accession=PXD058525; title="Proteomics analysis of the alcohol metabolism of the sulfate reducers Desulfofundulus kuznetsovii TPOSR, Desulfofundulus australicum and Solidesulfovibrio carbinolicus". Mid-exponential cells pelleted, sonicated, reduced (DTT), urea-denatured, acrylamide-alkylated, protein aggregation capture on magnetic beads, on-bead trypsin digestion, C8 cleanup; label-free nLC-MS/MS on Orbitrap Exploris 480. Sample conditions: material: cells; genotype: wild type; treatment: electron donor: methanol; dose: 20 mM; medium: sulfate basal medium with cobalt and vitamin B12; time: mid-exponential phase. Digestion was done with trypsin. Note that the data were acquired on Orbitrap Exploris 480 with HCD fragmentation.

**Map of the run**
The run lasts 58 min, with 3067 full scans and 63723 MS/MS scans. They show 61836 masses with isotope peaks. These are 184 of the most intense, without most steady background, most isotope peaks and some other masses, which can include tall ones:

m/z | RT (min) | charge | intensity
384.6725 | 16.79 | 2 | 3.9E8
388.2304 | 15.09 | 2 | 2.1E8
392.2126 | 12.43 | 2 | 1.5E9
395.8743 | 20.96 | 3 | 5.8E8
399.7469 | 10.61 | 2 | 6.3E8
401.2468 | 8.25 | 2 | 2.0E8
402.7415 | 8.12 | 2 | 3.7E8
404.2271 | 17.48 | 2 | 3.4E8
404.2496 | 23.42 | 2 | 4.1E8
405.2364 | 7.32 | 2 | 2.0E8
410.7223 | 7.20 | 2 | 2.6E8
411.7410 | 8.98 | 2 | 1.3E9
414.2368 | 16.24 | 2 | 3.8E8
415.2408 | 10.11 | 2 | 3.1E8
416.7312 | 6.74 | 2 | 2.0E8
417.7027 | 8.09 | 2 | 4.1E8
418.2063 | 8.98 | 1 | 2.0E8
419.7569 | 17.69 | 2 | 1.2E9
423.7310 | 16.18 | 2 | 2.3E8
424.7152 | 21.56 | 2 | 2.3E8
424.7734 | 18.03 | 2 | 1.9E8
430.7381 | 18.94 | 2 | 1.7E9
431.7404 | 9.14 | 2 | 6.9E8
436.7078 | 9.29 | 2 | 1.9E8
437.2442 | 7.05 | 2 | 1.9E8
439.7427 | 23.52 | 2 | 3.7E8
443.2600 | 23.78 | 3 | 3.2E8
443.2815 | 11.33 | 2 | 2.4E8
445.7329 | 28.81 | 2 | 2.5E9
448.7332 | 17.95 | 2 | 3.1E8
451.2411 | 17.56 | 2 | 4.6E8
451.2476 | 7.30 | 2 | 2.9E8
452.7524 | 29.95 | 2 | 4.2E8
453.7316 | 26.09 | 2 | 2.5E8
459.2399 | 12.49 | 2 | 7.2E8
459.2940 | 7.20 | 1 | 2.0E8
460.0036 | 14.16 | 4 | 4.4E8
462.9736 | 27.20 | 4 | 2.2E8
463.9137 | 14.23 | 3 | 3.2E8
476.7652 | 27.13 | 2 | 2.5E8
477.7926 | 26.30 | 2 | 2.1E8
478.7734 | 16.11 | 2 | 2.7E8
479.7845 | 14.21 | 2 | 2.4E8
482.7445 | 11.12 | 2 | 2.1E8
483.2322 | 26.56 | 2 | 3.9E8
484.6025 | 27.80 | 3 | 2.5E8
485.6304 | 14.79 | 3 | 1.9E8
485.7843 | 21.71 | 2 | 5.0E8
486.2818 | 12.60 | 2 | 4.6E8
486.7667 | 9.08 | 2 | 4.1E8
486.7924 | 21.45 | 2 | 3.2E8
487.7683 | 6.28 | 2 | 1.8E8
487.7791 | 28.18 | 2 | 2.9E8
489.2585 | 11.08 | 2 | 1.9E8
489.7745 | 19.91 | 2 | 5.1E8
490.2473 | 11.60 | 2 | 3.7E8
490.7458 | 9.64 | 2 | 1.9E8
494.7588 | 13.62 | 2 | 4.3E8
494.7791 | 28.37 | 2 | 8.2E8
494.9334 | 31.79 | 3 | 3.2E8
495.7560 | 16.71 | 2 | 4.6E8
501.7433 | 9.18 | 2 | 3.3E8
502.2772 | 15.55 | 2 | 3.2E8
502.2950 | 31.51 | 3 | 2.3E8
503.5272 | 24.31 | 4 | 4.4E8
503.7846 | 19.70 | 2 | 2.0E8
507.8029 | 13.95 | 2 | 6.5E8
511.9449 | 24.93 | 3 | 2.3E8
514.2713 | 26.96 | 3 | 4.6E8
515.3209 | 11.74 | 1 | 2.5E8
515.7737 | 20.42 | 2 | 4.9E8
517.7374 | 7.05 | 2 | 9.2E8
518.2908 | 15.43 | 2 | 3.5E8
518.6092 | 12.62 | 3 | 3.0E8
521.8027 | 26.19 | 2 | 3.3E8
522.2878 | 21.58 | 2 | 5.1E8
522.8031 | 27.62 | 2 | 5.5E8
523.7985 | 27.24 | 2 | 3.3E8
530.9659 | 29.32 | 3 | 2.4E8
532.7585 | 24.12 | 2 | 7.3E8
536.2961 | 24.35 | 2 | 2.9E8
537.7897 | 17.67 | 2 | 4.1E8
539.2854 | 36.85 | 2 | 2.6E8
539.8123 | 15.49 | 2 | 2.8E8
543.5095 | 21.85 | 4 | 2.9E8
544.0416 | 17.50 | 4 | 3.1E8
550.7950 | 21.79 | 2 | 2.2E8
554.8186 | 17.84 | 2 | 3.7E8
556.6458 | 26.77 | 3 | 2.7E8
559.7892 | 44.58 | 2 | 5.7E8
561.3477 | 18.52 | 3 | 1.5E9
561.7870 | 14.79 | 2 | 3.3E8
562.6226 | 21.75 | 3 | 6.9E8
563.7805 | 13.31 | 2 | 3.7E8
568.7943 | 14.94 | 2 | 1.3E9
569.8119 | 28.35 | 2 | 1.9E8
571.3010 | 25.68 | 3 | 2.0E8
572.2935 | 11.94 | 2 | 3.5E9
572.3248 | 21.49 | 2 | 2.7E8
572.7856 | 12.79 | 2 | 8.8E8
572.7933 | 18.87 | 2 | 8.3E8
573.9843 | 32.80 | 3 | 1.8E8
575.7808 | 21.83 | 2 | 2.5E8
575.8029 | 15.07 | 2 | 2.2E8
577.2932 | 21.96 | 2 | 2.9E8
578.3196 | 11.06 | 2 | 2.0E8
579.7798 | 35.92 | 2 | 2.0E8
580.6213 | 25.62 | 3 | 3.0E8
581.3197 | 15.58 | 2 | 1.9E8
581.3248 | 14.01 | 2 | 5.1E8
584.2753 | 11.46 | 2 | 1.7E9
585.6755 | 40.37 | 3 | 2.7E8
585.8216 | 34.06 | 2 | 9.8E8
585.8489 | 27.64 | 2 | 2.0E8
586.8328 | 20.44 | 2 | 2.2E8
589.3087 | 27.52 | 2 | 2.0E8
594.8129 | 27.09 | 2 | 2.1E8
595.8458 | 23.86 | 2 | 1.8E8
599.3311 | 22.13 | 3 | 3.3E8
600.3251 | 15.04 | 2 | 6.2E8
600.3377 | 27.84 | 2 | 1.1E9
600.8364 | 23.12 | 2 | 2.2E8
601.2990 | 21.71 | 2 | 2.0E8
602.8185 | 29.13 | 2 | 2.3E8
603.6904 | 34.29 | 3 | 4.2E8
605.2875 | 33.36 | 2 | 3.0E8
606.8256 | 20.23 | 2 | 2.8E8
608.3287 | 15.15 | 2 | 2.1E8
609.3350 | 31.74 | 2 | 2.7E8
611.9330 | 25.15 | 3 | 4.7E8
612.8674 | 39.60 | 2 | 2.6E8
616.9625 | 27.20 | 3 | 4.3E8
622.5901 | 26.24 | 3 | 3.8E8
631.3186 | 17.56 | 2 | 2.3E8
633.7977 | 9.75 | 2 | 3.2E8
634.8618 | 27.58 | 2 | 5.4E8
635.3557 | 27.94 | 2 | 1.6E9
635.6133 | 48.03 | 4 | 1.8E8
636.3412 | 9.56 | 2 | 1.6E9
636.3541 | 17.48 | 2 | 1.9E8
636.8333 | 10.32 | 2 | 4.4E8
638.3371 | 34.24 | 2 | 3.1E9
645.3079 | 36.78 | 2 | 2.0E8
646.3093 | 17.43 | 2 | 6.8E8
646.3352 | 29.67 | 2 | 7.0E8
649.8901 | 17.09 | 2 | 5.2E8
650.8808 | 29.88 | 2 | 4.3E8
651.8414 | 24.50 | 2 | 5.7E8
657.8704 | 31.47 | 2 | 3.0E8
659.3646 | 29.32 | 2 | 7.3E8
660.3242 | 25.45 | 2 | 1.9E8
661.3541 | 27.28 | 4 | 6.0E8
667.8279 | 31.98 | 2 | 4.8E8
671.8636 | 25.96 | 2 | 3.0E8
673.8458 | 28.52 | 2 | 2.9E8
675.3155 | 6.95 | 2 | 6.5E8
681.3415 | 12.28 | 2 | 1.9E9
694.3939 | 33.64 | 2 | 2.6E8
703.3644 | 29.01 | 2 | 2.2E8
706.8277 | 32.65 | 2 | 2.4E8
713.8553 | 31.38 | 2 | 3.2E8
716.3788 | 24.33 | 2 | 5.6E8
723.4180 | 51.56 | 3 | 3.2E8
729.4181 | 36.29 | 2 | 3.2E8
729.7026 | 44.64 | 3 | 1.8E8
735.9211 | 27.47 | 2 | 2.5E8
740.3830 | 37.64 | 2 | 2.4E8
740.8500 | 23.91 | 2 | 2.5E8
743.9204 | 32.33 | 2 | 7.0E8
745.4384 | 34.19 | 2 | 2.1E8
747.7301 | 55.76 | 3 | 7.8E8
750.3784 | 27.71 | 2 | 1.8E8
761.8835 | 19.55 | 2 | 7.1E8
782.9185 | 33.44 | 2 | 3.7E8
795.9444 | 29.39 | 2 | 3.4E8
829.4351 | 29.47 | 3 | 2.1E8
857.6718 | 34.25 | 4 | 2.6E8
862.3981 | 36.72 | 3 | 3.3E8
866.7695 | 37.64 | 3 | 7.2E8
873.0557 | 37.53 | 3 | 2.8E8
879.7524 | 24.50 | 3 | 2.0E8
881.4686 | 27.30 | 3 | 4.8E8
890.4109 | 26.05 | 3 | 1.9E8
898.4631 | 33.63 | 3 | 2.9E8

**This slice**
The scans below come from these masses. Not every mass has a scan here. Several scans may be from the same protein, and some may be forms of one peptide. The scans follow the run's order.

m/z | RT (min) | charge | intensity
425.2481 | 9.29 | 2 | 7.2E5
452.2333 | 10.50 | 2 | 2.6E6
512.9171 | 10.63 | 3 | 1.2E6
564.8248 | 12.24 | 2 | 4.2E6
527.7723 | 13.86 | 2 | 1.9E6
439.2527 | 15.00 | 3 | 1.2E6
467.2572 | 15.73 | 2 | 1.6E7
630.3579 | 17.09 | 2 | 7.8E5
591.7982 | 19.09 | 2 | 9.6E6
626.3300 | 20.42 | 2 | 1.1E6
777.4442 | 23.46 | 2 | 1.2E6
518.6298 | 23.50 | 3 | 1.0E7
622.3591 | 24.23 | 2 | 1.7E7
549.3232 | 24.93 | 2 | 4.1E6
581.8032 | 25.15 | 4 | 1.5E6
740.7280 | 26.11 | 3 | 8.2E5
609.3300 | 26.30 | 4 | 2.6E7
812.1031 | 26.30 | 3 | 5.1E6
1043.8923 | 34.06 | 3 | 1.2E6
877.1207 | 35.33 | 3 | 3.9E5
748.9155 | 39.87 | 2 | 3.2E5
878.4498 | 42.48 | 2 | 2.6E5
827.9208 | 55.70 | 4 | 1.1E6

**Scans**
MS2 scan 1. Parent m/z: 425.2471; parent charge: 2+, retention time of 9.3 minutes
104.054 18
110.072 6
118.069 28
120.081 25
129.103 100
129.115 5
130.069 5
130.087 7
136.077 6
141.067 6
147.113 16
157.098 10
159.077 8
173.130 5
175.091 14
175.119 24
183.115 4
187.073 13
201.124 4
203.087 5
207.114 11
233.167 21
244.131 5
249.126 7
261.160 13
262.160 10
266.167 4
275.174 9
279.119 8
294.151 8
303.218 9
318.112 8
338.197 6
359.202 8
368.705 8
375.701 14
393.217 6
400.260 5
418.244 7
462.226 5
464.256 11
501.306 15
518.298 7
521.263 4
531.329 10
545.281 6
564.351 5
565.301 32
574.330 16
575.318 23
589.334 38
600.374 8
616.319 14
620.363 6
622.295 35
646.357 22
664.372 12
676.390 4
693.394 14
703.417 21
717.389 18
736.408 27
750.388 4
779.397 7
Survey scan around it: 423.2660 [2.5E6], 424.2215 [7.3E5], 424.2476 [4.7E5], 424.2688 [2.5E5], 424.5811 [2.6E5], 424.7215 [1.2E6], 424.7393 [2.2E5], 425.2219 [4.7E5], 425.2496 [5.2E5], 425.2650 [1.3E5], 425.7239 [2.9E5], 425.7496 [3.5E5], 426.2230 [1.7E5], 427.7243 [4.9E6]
Peak assignments:
y1 +K: 147.113
y3 +AG: 275.174
y5 +DK: 518.298
y6 +A: 589.334
y7 +F: 736.408
y7++: 368.705
b2 +IF: 261.160
b5 +ADK: 575.318
b6 +A: 646.357
y1-H2O: 129.103
y1-NH3: 130.087
a2: 233.167
F immonium: 120.081
Possible sequences:
  IFADKAGK: 99%

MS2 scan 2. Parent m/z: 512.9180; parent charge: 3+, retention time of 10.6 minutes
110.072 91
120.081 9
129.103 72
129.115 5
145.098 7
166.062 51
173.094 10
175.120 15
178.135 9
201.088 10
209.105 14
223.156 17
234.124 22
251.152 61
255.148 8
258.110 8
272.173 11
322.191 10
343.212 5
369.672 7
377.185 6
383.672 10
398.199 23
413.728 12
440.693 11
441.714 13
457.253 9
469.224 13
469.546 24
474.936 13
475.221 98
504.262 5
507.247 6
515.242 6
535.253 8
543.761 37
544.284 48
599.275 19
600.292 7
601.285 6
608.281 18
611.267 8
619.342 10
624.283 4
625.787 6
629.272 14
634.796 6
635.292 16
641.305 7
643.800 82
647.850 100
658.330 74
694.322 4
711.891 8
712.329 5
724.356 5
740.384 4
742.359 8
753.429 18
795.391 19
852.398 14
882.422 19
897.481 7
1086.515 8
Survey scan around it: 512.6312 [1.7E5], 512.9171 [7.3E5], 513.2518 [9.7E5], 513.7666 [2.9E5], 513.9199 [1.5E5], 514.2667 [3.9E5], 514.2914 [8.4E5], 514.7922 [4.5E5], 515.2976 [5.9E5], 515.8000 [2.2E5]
Peak assignments:
y1 +R: 175.120
y2 +P: 272.173
y3 +A: 343.212
y4 +N: 457.253
y5 +S: 544.284
y6 +N: 658.330
y7 +H: 795.391
y7++: 398.199
y8 +S: 882.422
y8++: 441.714
y10 +GF: 1086.515
y10++: 543.761
y11++ +E: 608.281
y12++ +A: 643.800
y13++ +H: 712.329
y13+++: 475.221
b2 +IH: 251.152
b3 +A: 322.191
b7: 742.359
y2-NH3: 255.148
y6-NH3: 641.305
y10-NH3++: 535.253
y11-H2O++: 599.275
y12-H2O++: 634.796
y12-NH3++: 635.292
b12-H2O++: 624.283
a2: 223.156
prec-NH3+++: 507.247
internal AE-CO: 173.094
internal AE: 201.088
internal HA: 209.105
internal AEG: 258.110
H immonium: 110.072
F immonium: 120.081
R immonium: 129.115
Possible sequences:
  IHAEGFSHNSNAPR: 99%

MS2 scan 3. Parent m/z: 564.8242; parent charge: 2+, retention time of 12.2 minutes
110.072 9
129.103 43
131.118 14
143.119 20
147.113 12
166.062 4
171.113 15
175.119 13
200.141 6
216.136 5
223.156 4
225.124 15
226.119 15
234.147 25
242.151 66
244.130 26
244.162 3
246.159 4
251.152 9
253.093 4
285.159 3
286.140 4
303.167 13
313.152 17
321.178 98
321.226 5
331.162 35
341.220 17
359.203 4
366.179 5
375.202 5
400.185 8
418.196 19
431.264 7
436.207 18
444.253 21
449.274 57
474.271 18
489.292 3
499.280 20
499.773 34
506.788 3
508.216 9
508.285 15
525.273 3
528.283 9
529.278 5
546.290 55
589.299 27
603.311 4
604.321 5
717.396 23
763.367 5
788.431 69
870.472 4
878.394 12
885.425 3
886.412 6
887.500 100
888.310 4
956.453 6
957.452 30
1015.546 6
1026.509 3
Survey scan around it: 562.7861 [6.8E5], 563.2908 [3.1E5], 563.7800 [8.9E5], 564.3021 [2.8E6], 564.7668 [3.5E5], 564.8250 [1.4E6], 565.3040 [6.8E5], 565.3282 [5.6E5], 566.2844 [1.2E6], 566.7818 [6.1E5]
Peak assignments:
y1 +R: 175.119
y4 +AVE: 474.271
y5 +D: 589.299
y6 +K: 717.396
y6++: 359.203
y7 +A: 788.431
y8 +V: 887.500
y8++: 444.253
y9 +Q: 1015.546
y9++: 508.285
b2 +IQ: 242.151
b3 +V: 341.220
y8-NH3: 870.472
y9-H2O++: 499.280
y9-NH3++: 499.773
b2-NH3: 225.124
internal VA-CO: 143.119
internal VA: 171.113
internal AK: 200.141
internal KD-CO: 216.136
internal KD: 244.130
internal DAV: 286.140
Possible sequences:
  IQVAKDAVER: 99%

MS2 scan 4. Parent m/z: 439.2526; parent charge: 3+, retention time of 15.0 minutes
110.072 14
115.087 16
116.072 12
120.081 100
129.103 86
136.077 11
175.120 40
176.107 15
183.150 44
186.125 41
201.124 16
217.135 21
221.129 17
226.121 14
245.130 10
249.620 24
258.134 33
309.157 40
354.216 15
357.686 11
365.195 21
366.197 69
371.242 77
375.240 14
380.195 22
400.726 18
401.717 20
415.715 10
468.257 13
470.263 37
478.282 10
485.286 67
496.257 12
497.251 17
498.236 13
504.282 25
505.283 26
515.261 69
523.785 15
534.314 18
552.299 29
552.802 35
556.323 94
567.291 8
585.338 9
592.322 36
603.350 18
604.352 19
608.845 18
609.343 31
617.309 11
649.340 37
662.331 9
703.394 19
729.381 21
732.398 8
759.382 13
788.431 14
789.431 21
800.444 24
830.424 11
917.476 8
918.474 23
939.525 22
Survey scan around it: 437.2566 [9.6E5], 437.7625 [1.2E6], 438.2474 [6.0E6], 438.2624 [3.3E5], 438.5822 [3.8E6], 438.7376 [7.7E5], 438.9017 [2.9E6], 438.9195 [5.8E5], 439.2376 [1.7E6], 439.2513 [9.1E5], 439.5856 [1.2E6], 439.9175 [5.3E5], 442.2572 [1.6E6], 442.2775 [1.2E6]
Peak assignments:
y1 +R: 175.120
y4 +GFV: 478.282
y5 +N: 592.322
y6 +H: 729.381
y6++: 365.195
y8 +PI: 939.525
y8++: 470.263
y9++ +K: 534.314
a2: 221.129
H immonium: 110.072
F immonium: 120.081
Possible sequences:
  FTKPIHNGFVR: 99%
Looks chimeric with: KRDDPFANPVR, charge 3, m/z 438.91; its peaks: y3 371.242, y4 485.286, b4 515.261, y5 556.323, y6 703.394, b6 759.382, y7 800.444, b7 830.424

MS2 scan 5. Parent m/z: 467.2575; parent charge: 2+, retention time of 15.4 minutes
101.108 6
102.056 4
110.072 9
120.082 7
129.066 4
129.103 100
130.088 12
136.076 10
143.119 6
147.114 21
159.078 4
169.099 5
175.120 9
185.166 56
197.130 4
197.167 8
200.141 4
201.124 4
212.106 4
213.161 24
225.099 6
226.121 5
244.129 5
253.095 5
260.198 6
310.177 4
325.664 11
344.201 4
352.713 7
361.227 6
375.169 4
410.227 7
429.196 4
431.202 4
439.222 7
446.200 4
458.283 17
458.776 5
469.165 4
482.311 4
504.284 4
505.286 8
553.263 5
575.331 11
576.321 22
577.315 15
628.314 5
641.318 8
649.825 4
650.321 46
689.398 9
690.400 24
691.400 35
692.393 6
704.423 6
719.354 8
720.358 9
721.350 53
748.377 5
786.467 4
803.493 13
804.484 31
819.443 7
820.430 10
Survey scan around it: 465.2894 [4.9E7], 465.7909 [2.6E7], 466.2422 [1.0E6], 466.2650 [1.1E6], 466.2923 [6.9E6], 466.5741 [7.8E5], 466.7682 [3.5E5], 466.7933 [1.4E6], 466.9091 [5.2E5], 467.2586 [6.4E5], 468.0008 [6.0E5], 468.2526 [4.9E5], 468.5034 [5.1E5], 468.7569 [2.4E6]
Peak assignments:
y1 +K: 147.114
y3 +YE: 439.222
y4 +N: 553.263
y5 +P: 650.321
y5++: 325.664
y6 +A: 721.350
y7 +V: 820.430
b2 +LV: 213.161
y1-H2O: 129.103
y1-NH3: 130.088
a2: 185.166
internal PNY: 375.169
K immonium: 101.108
E immonium: 102.056
Y immonium: 136.076
Possible sequences:
  LVAPNYEK: 98%

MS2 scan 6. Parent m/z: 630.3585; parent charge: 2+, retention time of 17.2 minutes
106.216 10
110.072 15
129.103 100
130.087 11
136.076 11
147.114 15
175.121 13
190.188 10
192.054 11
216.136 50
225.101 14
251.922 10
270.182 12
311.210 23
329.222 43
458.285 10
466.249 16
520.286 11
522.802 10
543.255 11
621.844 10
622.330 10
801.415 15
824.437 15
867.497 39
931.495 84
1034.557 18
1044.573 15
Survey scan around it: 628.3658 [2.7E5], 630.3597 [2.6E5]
Peak assignments:
y1 +K: 147.114
y9: 931.495
y9++: 466.249
y10 +I: 1044.573
y10++: 522.802
b2 +SK: 216.136
b3 +I: 329.222
y1-H2O: 129.103
y1-NH3: 130.087
y9-CH4SO: 867.497
b3-H2O: 311.210
prec-NH3++: 621.844
Possible sequences:
  SKIPAM[+15.9949]VGALEK: 90%

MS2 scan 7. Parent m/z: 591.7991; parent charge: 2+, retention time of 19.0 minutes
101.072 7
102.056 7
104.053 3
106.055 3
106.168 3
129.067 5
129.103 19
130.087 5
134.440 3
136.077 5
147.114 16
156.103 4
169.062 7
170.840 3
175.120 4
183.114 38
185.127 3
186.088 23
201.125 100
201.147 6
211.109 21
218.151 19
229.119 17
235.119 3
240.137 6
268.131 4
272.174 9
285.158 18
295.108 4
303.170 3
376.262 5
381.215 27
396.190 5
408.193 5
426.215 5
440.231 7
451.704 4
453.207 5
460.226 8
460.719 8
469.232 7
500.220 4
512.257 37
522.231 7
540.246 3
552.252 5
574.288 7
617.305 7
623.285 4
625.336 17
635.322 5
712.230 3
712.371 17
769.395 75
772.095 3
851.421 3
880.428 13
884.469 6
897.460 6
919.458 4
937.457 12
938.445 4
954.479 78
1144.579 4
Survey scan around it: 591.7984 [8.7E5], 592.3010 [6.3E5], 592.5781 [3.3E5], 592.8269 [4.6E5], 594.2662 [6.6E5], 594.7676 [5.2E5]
Peak assignments:
y1 +K: 147.114
y2 +A: 218.151
y3 +Y: 381.215
y4 +M: 512.257
y5 +I: 625.336
y6 +S: 712.371
y7 +G: 769.395
y8 +Q: 897.460
y9 +G: 954.479
b2 +EV: 229.119
y1-H2O: 129.103
y1-NH3: 130.087
y8-NH3: 880.428
y8-H2O++: 440.231
y9-NH3: 937.457
y9-NH3++: 469.232
b2-H2O: 211.109
b3-H2O: 268.131
b4-H2O: 396.190
b5-H2O: 453.207
b6-H2O: 540.246
a1: 102.056
a2: 201.125
internal GQ: 186.088
internal VGQ: 285.158
Q immonium: 101.072
M immonium: 104.053
Y immonium: 136.077
Possible sequences:
  EVGQGSIMYAK: 99%

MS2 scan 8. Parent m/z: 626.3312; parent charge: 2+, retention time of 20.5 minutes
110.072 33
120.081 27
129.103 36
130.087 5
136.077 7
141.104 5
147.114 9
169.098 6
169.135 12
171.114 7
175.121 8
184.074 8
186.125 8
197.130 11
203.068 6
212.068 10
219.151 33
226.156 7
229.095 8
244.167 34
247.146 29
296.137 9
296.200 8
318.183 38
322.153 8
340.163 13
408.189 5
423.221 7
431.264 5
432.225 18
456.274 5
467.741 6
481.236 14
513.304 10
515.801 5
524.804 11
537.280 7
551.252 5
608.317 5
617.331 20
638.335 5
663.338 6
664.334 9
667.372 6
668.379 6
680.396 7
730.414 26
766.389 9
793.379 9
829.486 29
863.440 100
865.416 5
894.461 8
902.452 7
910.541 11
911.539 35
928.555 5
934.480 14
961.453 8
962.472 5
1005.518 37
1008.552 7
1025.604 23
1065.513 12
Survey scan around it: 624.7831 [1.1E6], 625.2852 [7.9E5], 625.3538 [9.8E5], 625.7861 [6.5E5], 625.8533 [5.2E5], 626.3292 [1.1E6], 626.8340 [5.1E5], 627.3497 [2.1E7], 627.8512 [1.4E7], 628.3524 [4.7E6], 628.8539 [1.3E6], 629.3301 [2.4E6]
Peak assignments:
y1 +R: 175.121
y5: 537.280
y6 +A: 608.317
y8 +GT: 766.389
y9 +P: 863.440
y9++: 432.225
y10 +A: 934.480
y10++: 467.741
y11 +A: 1005.518
b2 +FV: 247.146
b3 +A: 318.183
y9-H2O++: 423.221
a2: 219.151
prec-H2O++: 617.331
internal AP-CO: 141.104
internal AP: 169.098
internal VA: 171.114
F immonium: 120.081
Y immonium: 136.077
Possible sequences:
  FVAAPGTAYAAGR: 99%

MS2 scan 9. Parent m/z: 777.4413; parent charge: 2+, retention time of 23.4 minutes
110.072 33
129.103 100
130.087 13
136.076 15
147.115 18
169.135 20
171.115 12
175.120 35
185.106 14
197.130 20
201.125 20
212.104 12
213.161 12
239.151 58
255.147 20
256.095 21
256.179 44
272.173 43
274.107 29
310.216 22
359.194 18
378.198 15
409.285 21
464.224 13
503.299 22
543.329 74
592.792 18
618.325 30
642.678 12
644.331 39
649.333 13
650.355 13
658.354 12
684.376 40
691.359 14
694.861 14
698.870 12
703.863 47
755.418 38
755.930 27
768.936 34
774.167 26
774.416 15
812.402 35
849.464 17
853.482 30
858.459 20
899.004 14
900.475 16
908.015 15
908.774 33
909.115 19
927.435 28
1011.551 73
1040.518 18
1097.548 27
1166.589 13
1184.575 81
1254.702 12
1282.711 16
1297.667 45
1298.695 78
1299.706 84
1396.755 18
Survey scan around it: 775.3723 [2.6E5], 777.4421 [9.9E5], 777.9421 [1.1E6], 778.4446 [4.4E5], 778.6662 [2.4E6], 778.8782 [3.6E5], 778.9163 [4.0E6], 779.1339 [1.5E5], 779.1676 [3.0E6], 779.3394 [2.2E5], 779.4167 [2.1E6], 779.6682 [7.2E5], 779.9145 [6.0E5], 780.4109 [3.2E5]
Peak assignments:
y1 +R: 175.120
y2 +P: 272.173
y5 +ATV: 543.329
y6 +D: 658.354
y8 +LE: 900.475
y12: 1298.695
b2 +VR: 256.179
b9: 1011.551
b12 +ATV: 1282.711
y2-NH3: 255.147
b2-NH3: 239.151
b11-NH3: 1166.589
prec-NH3++: 768.936
y12 isotope: 1299.706
Possible sequences:
  VRPTTVLEDATVPR: 90%

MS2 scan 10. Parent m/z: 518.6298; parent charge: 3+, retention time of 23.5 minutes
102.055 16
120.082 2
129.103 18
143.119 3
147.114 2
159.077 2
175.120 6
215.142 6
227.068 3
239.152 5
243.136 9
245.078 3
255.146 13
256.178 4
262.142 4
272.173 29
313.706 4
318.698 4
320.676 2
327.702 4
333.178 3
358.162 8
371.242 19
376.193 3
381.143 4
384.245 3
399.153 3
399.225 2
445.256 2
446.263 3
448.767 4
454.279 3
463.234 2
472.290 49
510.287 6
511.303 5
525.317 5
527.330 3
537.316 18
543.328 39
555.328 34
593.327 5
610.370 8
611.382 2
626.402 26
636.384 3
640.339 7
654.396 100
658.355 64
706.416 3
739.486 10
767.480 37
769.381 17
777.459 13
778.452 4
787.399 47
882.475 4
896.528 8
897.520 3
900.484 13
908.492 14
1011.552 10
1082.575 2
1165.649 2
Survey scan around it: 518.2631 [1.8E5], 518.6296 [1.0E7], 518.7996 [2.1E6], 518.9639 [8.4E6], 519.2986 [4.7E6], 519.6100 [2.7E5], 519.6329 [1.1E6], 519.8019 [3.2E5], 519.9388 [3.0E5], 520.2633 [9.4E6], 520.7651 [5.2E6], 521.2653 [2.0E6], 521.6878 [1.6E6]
Same neutral mass as scan 9, at another charge and at about the same time. Recurring here: that scan's b2, b9, y1, y2, y5, y6 and y8.
Peak assignments:
y1 +R: 175.120
y2 +P: 272.173
y3 +V: 371.242
y4 +T: 472.290
y5 +A: 543.328
y6 +D: 658.355
y7 +E: 787.399
y8 +L: 900.484
b2 +VR: 256.178
b4 +PT: 454.279
b5 +T: 555.328
b6 +V: 654.396
b6++: 327.702
b7 +L: 767.480
b7++: 384.245
b8 +E: 896.528
b8++: 448.767
b9 +D: 1011.552
y2-NH3: 255.146
y5-H2O: 525.317
y6-H2O: 640.339
y6-H2O++: 320.676
y7-H2O: 769.381
y8-H2O: 882.475
b2-NH3: 239.152
b5-H2O: 537.316
b6-H2O: 636.384
b6-H2O++: 318.698
a5: 527.330
a6: 626.402
a7: 739.486
internal LE-CO: 215.142
internal ED-H2O: 227.068
internal LE: 243.136
internal ED: 245.078
internal LED: 358.162
internal PTTV: 399.225
E immonium: 102.055
Possible sequences:
  VRPTTVLEDATVPR: 99%

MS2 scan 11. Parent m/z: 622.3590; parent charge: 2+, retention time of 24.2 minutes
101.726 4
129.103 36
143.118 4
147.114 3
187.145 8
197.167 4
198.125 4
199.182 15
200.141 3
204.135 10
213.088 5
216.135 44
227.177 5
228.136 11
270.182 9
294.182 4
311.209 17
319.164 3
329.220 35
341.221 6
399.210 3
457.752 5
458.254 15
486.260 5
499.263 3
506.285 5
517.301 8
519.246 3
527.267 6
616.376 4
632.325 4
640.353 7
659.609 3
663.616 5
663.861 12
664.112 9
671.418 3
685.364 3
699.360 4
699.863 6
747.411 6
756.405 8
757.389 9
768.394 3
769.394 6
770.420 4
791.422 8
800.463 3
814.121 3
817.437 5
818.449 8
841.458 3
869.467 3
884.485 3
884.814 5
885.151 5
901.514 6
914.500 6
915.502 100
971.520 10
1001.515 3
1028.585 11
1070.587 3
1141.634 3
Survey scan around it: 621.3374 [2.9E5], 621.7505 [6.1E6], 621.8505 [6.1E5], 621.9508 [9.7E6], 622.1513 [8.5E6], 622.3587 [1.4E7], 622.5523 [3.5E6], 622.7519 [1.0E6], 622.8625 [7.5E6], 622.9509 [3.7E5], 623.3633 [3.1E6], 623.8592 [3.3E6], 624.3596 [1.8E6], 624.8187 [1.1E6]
Relative to scan 6, this peptide measures about 16.00 Da lighter. The peaks in common include that scan's b2, b3 and y1. Moved by the same mass, divided by the ion's charge: scan 6's y9 to 915.502, y9++ to 458.254, y10 to 1028.585.
Peak assignments:
y1 +K: 147.114
y5: 517.301
y6 +V: 616.376
y7 +M: 747.411
y8 +A: 818.449
y9 +P: 915.502
y9++: 458.254
y10 +I: 1028.585
b2 +SK: 216.135
b3 +I: 329.220
y1-H2O: 129.103
y10-NH3++: 506.285
b2-H2O: 198.125
b3-H2O: 311.209
internal VGA: 228.136
internal VGAL: 341.221
internal PAMV: 399.210
internal PAMVGA: 527.267
Possible sequences:
  SKIPAMVGALEK: 99%

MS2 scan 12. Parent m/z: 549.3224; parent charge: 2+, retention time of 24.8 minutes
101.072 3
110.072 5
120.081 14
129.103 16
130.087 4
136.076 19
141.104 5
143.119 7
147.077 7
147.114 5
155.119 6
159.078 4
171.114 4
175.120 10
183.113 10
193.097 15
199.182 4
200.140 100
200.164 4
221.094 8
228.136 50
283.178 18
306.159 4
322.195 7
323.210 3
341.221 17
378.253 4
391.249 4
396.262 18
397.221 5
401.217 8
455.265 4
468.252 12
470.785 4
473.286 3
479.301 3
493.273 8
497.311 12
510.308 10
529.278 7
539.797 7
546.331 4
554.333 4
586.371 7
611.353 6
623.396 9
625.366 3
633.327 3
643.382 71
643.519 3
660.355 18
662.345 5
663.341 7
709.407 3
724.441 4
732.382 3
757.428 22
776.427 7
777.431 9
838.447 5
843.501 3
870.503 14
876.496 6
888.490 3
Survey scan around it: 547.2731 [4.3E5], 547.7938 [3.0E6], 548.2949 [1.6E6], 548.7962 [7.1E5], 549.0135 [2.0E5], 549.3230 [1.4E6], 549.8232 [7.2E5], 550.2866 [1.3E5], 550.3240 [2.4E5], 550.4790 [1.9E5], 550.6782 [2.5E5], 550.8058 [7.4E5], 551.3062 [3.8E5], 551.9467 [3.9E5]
Peak assignments:
y2 +GA: 147.077
y6: 546.331
y7 +P: 643.382
y7++: 322.195
y8 +N: 757.428
y9 +L: 870.503
b2 +NI: 228.136
b3 +L: 341.221
b4 +N: 455.265
y7-H2O: 625.366
b3-H2O: 323.210
a2: 200.140
internal TG: 159.078
internal PGK: 283.178
internal PGKI: 396.262
internal NPGK: 397.221
internal PGKIT: 497.311
internal PGKITG: 554.333
Possible sequences:
  NILNPGKITGA: 99%

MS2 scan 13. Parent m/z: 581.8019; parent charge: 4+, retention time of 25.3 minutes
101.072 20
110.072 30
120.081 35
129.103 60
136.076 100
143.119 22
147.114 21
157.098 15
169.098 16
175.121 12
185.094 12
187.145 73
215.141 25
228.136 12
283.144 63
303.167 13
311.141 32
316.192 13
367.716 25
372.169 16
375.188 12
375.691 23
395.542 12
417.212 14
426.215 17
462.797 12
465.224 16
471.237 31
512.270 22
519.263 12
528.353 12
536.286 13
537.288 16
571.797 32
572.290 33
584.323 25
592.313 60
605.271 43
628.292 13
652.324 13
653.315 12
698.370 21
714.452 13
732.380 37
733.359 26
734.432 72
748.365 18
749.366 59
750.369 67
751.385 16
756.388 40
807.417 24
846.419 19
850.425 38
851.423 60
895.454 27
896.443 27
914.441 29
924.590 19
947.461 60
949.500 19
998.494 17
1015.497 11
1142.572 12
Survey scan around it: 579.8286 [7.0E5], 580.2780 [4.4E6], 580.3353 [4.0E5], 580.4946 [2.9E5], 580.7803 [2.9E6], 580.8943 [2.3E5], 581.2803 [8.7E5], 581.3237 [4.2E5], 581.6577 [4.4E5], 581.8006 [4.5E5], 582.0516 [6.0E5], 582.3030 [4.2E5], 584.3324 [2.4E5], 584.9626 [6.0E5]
Peak assignments:
y1 +K: 147.114
y4 +PMH: 512.270
y6 +PF: 756.388
y10++: 592.313
b3 +AYH: 372.169
b4 +V: 471.237
b5 +I: 584.323
b8 +QSD: 914.441
y1-H2O: 129.103
y8-NH3: 998.494
internal NPA: 283.144
Q immonium: 101.072
H immonium: 110.072
F immonium: 120.081
Y immonium: 136.076
Possible sequences:
  AYHVIQSDLNPAMKPFPMHK: 90%

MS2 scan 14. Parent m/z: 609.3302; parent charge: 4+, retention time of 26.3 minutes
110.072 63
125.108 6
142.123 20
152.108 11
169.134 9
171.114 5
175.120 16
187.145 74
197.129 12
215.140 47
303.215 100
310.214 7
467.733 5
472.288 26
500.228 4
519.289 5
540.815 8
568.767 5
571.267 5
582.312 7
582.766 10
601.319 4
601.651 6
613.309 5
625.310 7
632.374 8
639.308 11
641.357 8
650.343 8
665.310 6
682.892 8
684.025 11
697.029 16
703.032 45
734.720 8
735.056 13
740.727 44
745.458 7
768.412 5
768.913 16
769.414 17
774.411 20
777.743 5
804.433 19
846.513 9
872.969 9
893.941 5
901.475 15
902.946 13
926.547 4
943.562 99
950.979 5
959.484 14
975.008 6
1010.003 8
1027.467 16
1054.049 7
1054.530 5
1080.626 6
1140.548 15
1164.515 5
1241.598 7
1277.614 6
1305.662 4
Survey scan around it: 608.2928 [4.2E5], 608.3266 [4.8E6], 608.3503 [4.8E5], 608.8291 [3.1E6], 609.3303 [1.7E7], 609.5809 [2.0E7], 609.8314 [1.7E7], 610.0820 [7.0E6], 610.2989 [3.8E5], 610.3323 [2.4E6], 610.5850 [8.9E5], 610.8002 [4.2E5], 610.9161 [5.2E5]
Peak assignments:
y1 +R: 175.120
y2 +K: 303.215
y4 +TD: 519.289
y5 +L: 632.374
y6 +I: 745.458
y7 +T: 846.513
y8 +P: 943.562
y8++: 472.288
y9 +H: 1080.626
y9++: 540.815
y12++ +GNL: 682.892
y14++ +GD: 768.913
y15++ +A: 804.433
y16++ +H: 872.969
y16+++: 582.312
y17++ +G: 901.475
y17+++: 601.319
y18++ +F: 975.008
y18+++: 650.343
y19+++ +T: 684.025
y20++ +G: 1054.049
y20+++: 703.032
y21+++ +I: 740.727
y22+++ +T: 774.411
b2 +LT: 215.140
b13: 1241.598
b18+++: 601.651
y8-NH3: 926.547
b2-H2O: 197.129
b3-H2O: 310.214
a2: 187.145
internal IG: 171.114
internal PTILTD: 641.357
H immonium: 110.072
y14++ isotope: 769.414
Possible sequences:
  LTIGTFGHAGDGNLHPTILTDKR: 99%

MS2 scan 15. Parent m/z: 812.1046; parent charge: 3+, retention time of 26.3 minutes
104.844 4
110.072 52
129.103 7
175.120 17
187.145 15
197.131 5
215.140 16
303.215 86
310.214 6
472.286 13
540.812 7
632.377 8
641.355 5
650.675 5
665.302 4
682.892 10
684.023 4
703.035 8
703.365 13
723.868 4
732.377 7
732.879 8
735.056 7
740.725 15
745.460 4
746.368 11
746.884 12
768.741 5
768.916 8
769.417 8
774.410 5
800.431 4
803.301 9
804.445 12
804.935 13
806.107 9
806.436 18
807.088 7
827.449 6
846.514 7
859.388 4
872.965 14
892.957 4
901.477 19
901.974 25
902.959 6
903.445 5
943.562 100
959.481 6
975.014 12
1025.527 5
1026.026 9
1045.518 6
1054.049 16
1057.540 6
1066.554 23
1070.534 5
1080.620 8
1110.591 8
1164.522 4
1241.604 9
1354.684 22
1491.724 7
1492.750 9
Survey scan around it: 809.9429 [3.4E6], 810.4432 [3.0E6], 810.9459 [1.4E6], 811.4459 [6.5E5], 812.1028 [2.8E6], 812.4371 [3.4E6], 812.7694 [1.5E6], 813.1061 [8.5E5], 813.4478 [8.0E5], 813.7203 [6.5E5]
The same neutral mass as scan 14, at another charge and at about the same time. Shared peaks include that scan's y15++, y16++, y17++, y18++, y20++, y20+++, y21+++ and y22+++.
Peak assignments:
y1 +R: 175.120
y2 +K: 303.215
y5 +LTD: 632.377
y6 +I: 745.460
y7 +T: 846.514
y8 +P: 943.562
y8++: 472.286
y9 +H: 1080.620
y9++: 540.812
y12++ +GNL: 682.892
y14++ +GD: 768.916
y15++ +A: 804.445
y16++ +H: 872.965
y17++ +G: 901.477
y18++ +F: 975.014
y19++ +T: 1025.527
y20++ +G: 1054.049
y20+++: 703.035
y21++ +I: 1110.591
y21+++: 740.725
y22+++ +T: 774.410
b2 +LT: 215.140
b8: 827.449
b11 +AGD: 1070.534
b13 +GN: 1241.604
b14 +L: 1354.684
b15 +H: 1491.724
b15++: 746.368
b18++ +PTI: 901.974
b21++ +LTD: 1066.554
y20-NH3++: 1045.518
b2-H2O: 197.131
b3-H2O: 310.214
b18-H2O++: 892.957
b21-H2O++: 1057.540
a2: 187.145
prec-H2O+++: 806.107
prec-NH3+++: 806.436
internal PTILTD: 641.355
H immonium: 110.072
y20+++ isotope: 703.365
y14++ isotope: 769.417
y19++ isotope: 1026.026
Possible sequences:
  LTIGTFGHAGDGNLHPTILTDKR: 99%

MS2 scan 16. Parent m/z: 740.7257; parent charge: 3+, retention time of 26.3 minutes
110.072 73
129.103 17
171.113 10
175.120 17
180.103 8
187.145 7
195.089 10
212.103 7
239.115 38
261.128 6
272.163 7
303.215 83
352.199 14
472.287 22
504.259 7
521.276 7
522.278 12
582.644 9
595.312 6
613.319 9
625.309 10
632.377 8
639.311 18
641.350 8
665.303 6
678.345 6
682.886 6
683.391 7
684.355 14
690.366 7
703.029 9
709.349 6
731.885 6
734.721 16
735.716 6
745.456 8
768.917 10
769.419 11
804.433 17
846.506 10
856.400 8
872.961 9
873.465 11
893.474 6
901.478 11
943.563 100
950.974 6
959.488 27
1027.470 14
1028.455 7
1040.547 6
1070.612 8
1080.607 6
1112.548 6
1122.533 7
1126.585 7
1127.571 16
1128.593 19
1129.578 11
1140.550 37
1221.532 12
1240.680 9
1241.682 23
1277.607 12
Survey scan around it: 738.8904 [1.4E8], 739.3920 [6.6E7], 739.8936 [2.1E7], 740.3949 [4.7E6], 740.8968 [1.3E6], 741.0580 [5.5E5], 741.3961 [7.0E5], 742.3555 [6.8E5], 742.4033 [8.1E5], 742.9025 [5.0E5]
Against scan 14, the neutral mass is about 214.14 Da lighter. The peaks in common include that scan's y8++, y9, y12++, y14++, y15++, y16++, y17++ and y20+++. Moved by the same mass: scan 14's b13 to 1027.470 (b11 here).
Peak assignments:
y1 +R: 175.120
y2 +K: 303.215
y5 +LTD: 632.377
y6 +I: 745.456
y7 +T: 846.506
y8 +P: 943.563
y8++: 472.287
y9 +H: 1080.607
y12++ +GNL: 682.886
y14++ +GD: 768.917
y15++ +A: 804.433
y16++ +H: 872.961
y17++ +G: 901.478
y20+++ +GTF: 703.029
b2 +IG: 171.113
b3 +T: 272.163
b6 +FGH: 613.319
b7 +A: 684.355
b9 +GD: 856.400
b11 +GN: 1027.470
b12 +L: 1140.550
b13 +H: 1277.607
b13++: 639.311
b19++: 959.488
y13-NH3++: 731.885
b6-H2O: 595.312
b12-H2O: 1122.533
b19-NH3++: 950.974
a12: 1112.548
prec-H2O+++: 734.721
internal GH: 195.089
internal PTILTD: 641.350
H immonium: 110.072
y12++ isotope: 683.391
y14++ isotope: 769.419
y16++ isotope: 873.465
Possible sequences:
  IGTFGHAGDGNLHPTILTDKR: 99%

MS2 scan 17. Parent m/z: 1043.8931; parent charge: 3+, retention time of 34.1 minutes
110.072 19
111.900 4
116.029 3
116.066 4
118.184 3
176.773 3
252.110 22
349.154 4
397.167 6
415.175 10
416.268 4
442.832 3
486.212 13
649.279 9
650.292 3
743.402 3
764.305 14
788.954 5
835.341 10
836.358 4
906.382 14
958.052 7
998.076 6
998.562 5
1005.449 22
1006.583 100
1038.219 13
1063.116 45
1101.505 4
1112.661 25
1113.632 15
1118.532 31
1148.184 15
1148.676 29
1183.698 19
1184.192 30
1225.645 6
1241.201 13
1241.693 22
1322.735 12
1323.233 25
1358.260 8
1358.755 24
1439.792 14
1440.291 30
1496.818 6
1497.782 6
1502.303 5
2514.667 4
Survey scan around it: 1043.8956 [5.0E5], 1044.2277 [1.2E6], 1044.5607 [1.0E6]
Peak assignments:
y4: 416.268
y7 +TPE: 743.402
y15++: 788.954
y18++ +PQL: 958.052
y19++ +P: 1006.583
y20++ +L: 1063.116
y21++ +V: 1112.661
y22++ +A: 1148.184
y23++ +A: 1183.698
y24++ +D: 1241.201
y25++ +Y: 1322.735
y26++ +A: 1358.260
y27++ +Y: 1439.792
y28++ +N: 1496.818
b2 +HN: 252.110
b3 +Y: 415.175
b4 +A: 486.212
b5 +Y: 649.279
b6 +D: 764.305
b7 +A: 835.341
b8 +A: 906.382
b9 +V: 1005.449
b10 +L: 1118.532
y19-NH3++: 998.076
b3-H2O: 397.167
b10-NH3: 1101.505
prec-NH3+++: 1038.219
internal NYA: 349.154
H immonium: 110.072
y22++ isotope: 1148.676
y23++ isotope: 1184.192
y24++ isotope: 1241.693
y25++ isotope: 1323.233
y26++ isotope: 1358.755
y27++ isotope: 1440.291
Possible sequences:
  HNYAYDAAVLPPQLPALAVRPETPEALGR: 99%

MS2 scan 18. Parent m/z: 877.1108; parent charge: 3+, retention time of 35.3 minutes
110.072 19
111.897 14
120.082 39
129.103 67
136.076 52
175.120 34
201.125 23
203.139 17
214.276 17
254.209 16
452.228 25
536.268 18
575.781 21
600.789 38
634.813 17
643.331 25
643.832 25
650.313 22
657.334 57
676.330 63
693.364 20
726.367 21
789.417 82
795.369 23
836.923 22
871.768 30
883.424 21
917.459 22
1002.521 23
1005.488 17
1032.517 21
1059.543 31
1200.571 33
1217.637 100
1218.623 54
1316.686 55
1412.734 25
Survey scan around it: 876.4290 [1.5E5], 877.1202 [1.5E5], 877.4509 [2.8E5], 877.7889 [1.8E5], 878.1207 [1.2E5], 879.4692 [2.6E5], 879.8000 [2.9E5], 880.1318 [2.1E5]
Peak assignments:
y1 +R: 175.120
y6: 676.330
y7 +L: 789.417
y9 +NV: 1002.521
y10 +G: 1059.543
y13 +VGT: 1316.686
b4: 452.228
b9++: 536.268
b10 +E: 1200.571
b10++: 600.789
b11++ +I: 657.334
b12 +V: 1412.734
b13-H2O++: 726.367
internal LS: 201.125
H immonium: 110.072
F immonium: 120.082
Possible sequences:
  SNHLSQKFEEIVGTGNVLASEVDR: 90%

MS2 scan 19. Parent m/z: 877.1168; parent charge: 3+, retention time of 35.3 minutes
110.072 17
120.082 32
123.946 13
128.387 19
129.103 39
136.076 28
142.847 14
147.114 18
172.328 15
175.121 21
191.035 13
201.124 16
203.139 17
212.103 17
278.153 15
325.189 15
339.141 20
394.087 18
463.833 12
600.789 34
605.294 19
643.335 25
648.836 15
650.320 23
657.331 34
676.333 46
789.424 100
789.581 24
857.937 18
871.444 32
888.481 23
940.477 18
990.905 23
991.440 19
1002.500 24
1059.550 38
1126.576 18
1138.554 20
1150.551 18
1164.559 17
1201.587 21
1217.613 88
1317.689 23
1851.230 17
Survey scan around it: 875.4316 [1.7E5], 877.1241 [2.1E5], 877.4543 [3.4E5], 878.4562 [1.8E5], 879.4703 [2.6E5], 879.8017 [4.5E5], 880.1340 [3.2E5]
The same precursor as scan 18 and at about the same time. Shared peaks include scan 18's b10++, b11++, y1, y6, y7 and y10.
Peak assignments:
y1 +R: 175.121
y5: 605.294
y6 +A: 676.333
y7 +L: 789.424
y8 +V: 888.481
y10 +GN: 1059.550
y12 +GT: 1217.613
b3 +SNH: 339.141
b10++: 600.789
b11++ +I: 657.331
b16++: 871.444
y13-NH3++: 650.320
internal LS: 201.124
H immonium: 110.072
F immonium: 120.082
Possible sequences:
  SNHLSQKFEEIVGTGNVLASEVDR: 90%

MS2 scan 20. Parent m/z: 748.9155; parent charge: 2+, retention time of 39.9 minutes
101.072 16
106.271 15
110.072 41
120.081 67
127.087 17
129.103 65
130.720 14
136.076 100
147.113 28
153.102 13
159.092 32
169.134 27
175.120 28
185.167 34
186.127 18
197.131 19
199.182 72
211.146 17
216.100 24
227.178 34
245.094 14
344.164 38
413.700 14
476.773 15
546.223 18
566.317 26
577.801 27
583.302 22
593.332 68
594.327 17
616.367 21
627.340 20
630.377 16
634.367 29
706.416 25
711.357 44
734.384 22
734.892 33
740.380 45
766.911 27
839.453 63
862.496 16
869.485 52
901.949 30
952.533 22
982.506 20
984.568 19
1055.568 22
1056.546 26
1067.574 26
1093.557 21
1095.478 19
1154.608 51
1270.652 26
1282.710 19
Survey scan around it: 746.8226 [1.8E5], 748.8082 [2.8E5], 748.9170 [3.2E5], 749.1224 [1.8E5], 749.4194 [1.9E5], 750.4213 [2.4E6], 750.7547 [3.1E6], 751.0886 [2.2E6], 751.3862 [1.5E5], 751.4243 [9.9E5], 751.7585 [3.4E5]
Peak assignments:
y1 +K: 147.113
y5: 593.332
y6 +L: 706.416
y7 +Y: 869.485
y8 +W: 1055.568
y10 +TN: 1270.652
b2 +LI: 227.178
y1-H2O: 129.103
a2: 199.182
Y immonium: 136.076
W immonium: 159.092
Possible sequences:
  LITNWYLPSVYK: 99%

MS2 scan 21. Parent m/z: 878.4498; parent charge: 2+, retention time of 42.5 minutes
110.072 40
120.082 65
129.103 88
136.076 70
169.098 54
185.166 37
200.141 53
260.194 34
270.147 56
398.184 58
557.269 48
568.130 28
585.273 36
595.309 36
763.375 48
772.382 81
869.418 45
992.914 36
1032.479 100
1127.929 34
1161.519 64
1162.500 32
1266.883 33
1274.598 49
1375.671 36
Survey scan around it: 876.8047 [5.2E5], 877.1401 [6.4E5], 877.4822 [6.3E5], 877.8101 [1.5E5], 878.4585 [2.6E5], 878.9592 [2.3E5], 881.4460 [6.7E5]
Peak assignments:
y2 +IK: 260.194
y7: 869.418
y8 +Y: 1032.479
y9 +E: 1161.519
y10 +L: 1274.598
y11 +T: 1375.671
y13++ +PA: 772.382
y1-H2O: 129.103
y13-H2O++: 763.375
a2: 185.166
internal PA: 169.098
internal PAT: 270.147
F immonium: 120.082
Y immonium: 136.076
Possible sequences:
  IVPATLEYMDDFTIK: 99%

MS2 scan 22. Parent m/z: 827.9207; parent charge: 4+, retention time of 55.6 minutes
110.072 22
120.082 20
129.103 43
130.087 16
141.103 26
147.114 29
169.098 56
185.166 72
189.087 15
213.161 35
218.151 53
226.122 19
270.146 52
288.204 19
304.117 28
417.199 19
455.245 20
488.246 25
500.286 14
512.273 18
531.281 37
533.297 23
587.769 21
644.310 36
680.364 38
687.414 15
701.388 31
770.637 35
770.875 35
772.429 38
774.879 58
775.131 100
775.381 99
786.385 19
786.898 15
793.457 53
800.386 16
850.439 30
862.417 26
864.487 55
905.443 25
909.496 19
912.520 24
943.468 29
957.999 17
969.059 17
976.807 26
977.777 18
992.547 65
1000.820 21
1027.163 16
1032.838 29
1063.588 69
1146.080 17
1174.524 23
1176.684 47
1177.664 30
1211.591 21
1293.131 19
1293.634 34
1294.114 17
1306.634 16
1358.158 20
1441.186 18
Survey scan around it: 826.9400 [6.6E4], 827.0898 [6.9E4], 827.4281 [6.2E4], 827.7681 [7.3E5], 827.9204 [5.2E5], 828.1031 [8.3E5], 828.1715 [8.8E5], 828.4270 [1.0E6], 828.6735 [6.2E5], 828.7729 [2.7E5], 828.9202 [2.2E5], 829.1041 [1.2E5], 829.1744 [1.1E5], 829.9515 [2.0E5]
Peak assignments:
y1 +K: 147.114
y2 +A: 218.151
y5 +PTD: 531.281
y7 +GL: 701.388
y8 +A: 772.429
y9 +H: 909.496
y9++: 455.245
y15++: 786.385
y16++ +K: 850.439
y21++: 1146.080
y22++ +M: 1211.591
y23++ +Y: 1293.131
y23+++: 862.417
y24+++ +E: 905.443
y26+++ +TL: 976.807
y28+++ +PA: 1032.838
y28++++: 774.879
b2 +IV: 213.161
y1-H2O: 129.103
y1-NH3: 130.087
y4-NH3: 417.199
a2: 185.166
internal PAT: 270.146
internal PATLE: 512.273
H immonium: 110.072
F immonium: 120.082
y28++++ isotope: 775.131
y28++++ 2nd isotope: 775.381
y23++ isotope: 1293.634
Possible sequences:
  IVPATLEYMDDFTIKTVEDFAHAGLPTDAK: 90%
Looks chimeric with: TSDIAGDGTTTATILAQAIFTEGVK, charge 3, m/z 827.77; its peaks: b2 189.087, b3 304.117, y5 533.297, y6 680.364, y7 793.457, y8 864.487, y9 992.547, y10 1063.588

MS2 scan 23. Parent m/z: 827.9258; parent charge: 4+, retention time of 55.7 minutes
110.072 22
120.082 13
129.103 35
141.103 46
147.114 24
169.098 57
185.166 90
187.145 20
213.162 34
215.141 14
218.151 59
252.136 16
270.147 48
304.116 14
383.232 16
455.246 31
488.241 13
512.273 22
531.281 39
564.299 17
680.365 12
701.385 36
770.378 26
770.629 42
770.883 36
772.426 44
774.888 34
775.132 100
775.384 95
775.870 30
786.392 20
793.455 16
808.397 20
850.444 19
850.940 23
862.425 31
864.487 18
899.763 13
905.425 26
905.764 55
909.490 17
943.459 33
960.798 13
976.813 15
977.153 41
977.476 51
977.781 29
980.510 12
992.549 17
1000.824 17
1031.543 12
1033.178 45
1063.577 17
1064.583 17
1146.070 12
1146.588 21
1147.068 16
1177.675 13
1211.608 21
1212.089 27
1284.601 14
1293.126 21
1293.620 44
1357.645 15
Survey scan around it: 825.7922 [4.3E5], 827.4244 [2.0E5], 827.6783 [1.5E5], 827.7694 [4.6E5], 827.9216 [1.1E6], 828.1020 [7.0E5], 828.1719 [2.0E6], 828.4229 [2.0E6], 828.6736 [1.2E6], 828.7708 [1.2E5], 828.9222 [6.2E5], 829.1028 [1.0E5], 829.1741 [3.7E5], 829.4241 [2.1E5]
The same precursor as scan 22 and at about the same time. The peaks in common include that scan's y9++, y15++, y16++, y21++, y23++, y23+++, y24+++ and y26+++.
Peak assignments:
y1 +K: 147.114
y2 +A: 218.151
y5 +PTD: 531.281
y7 +GL: 701.385
y8 +A: 772.426
y9 +H: 909.490
y9++: 455.246
y10 +A: 980.510
y11++ +F: 564.299
y15++: 786.392
y16++ +K: 850.444
y21++: 1146.070
y23++ +YM: 1293.126
y23+++: 862.425
y24++ +E: 1357.645
y24+++: 905.425
y26+++ +TL: 976.813
b2 +IV: 213.162
y1-H2O: 129.103
y23-NH3++: 1284.601
a2: 185.166
internal PAT-H2O: 252.136
internal PAT: 270.147
internal PATL: 383.232
internal PATLE: 512.273
H immonium: 110.072
F immonium: 120.082
y16++ isotope: 850.940
y24+++ isotope: 905.764
y26+++ isotope: 977.153
y23++ isotope: 1293.620
Possible sequences:
  IVPATLEYMDDFTIKTVEDFAHAGLPTDAK: 99%
Looks chimeric with: TSDIAGDGTTTATILAQAIFTEGVK, charge 3, m/z 827.77; its peaks: b3 304.116, b5 488.241, y6 680.365, y7 793.455, y8 864.487, y9 992.549

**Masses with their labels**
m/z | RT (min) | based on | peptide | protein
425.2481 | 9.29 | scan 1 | IFADKAGK | Glycosyltransferase RgtA/B/C/D-like domain-containing protein (A0A4P6HJ83)
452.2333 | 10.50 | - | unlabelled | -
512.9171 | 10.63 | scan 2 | IHAEGFSHNSNAPR | TetR/AcrR family transcriptional regulator (A0A4P6HHQ8)
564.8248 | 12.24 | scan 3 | IQVAKDAVER | Glycolate oxidase subunit GlcD (A0A4P6HL93)
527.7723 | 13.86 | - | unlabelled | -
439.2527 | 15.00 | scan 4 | FTKPIHNGFVR | Glycosyltransferase RgtA/B/C/D-like domain-containing protein (A0A4P6HJ83)
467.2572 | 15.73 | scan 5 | LVAPNYEK | Glycosyltransferase RgtA/B/C/D-like domain-containing protein (A0A4P6HJ83)
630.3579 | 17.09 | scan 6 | SKIPAM[+15.9949]VGALEK | Glycolate oxidase subunit GlcD (A0A4P6HL93)
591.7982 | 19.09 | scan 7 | EVGQGSIMYAK | Glycolate oxidase subunit GlcD (A0A4P6HL93)
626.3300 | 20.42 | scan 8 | FVAAPGTAYAAGR | Glycosyltransferase RgtA/B/C/D-like domain-containing protein (A0A4P6HJ83)
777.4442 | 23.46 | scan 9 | VRPTTVLEDATVPR | Glycolate oxidase subunit GlcD (A0A4P6HL93)
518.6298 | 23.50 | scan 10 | VRPTTVLEDATVPR | Glycolate oxidase subunit GlcD (A0A4P6HL93)
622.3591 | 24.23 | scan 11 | SKIPAMVGALEK | Glycolate oxidase subunit GlcD (A0A4P6HL93)
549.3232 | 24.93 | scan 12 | NILNPGKITGA | Glycolate oxidase subunit GlcD (A0A4P6HL93)
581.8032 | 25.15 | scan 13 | AYHVIQSDLNPAMKPFPMHK | Glycosyltransferase RgtA/B/C/D-like domain-containing protein (A0A4P6HJ83)
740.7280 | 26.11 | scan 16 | IGTFGHAGDGNLHPTILTDKR | Glycolate oxidase subunit GlcD (A0A4P6HL93)
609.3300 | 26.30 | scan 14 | LTIGTFGHAGDGNLHPTILTDKR | Glycolate oxidase subunit GlcD (A0A4P6HL93)
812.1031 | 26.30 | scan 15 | LTIGTFGHAGDGNLHPTILTDKR | Glycolate oxidase subunit GlcD (A0A4P6HL93)
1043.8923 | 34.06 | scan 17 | HNYAYDAAVLPPQLPALAVRPETPEALGR | Glycolate oxidase subunit GlcD (A0A4P6HL93)
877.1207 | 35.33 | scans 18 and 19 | SNHLSQKFEEIVGTGNVLASEVDR | Glycolate oxidase subunit GlcD (A0A4P6HL93)
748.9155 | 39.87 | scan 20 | LITNWYLPSVYK | Glycosyltransferase RgtA/B/C/D-like domain-containing protein (A0A4P6HJ83)
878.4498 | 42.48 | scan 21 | IVPATLEYMDDFTIK | Glycolate oxidase subunit GlcD (A0A4P6HL93)
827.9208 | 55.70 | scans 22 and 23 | IVPATLEYMDDFTIKTVEDFAHAGLPTDAK | Glycolate oxidase subunit GlcD (A0A4P6HL93)

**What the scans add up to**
- Scans 1, 4, 5, 8, 13 and 20: 6 peptides of Glycosyltransferase RgtA/B/C/D-like domain-containing protein (C3Y92_07850, A0A4P6HJ83, Solidesulfovibrio carbinolicus). These scans cover residues 437-448, 461-480, 555-567, 615-622, 887-894 and 935-945 of its 1015 residues.
- Scans 3, 6, 7, 9, 10, 11, 12, 14, 15, 16, 17, 18, 19, 21, 22 and 23: 11 peptides of Glycolate oxidase subunit GlcD (C3Y92_09510, A0A4P6HL93, Solidesulfovibrio carbinolicus). These scans cover residues 2-54, 244-273, 306-315, 332-357, 364-386, 429-439 and 449-459 of its 459 residues.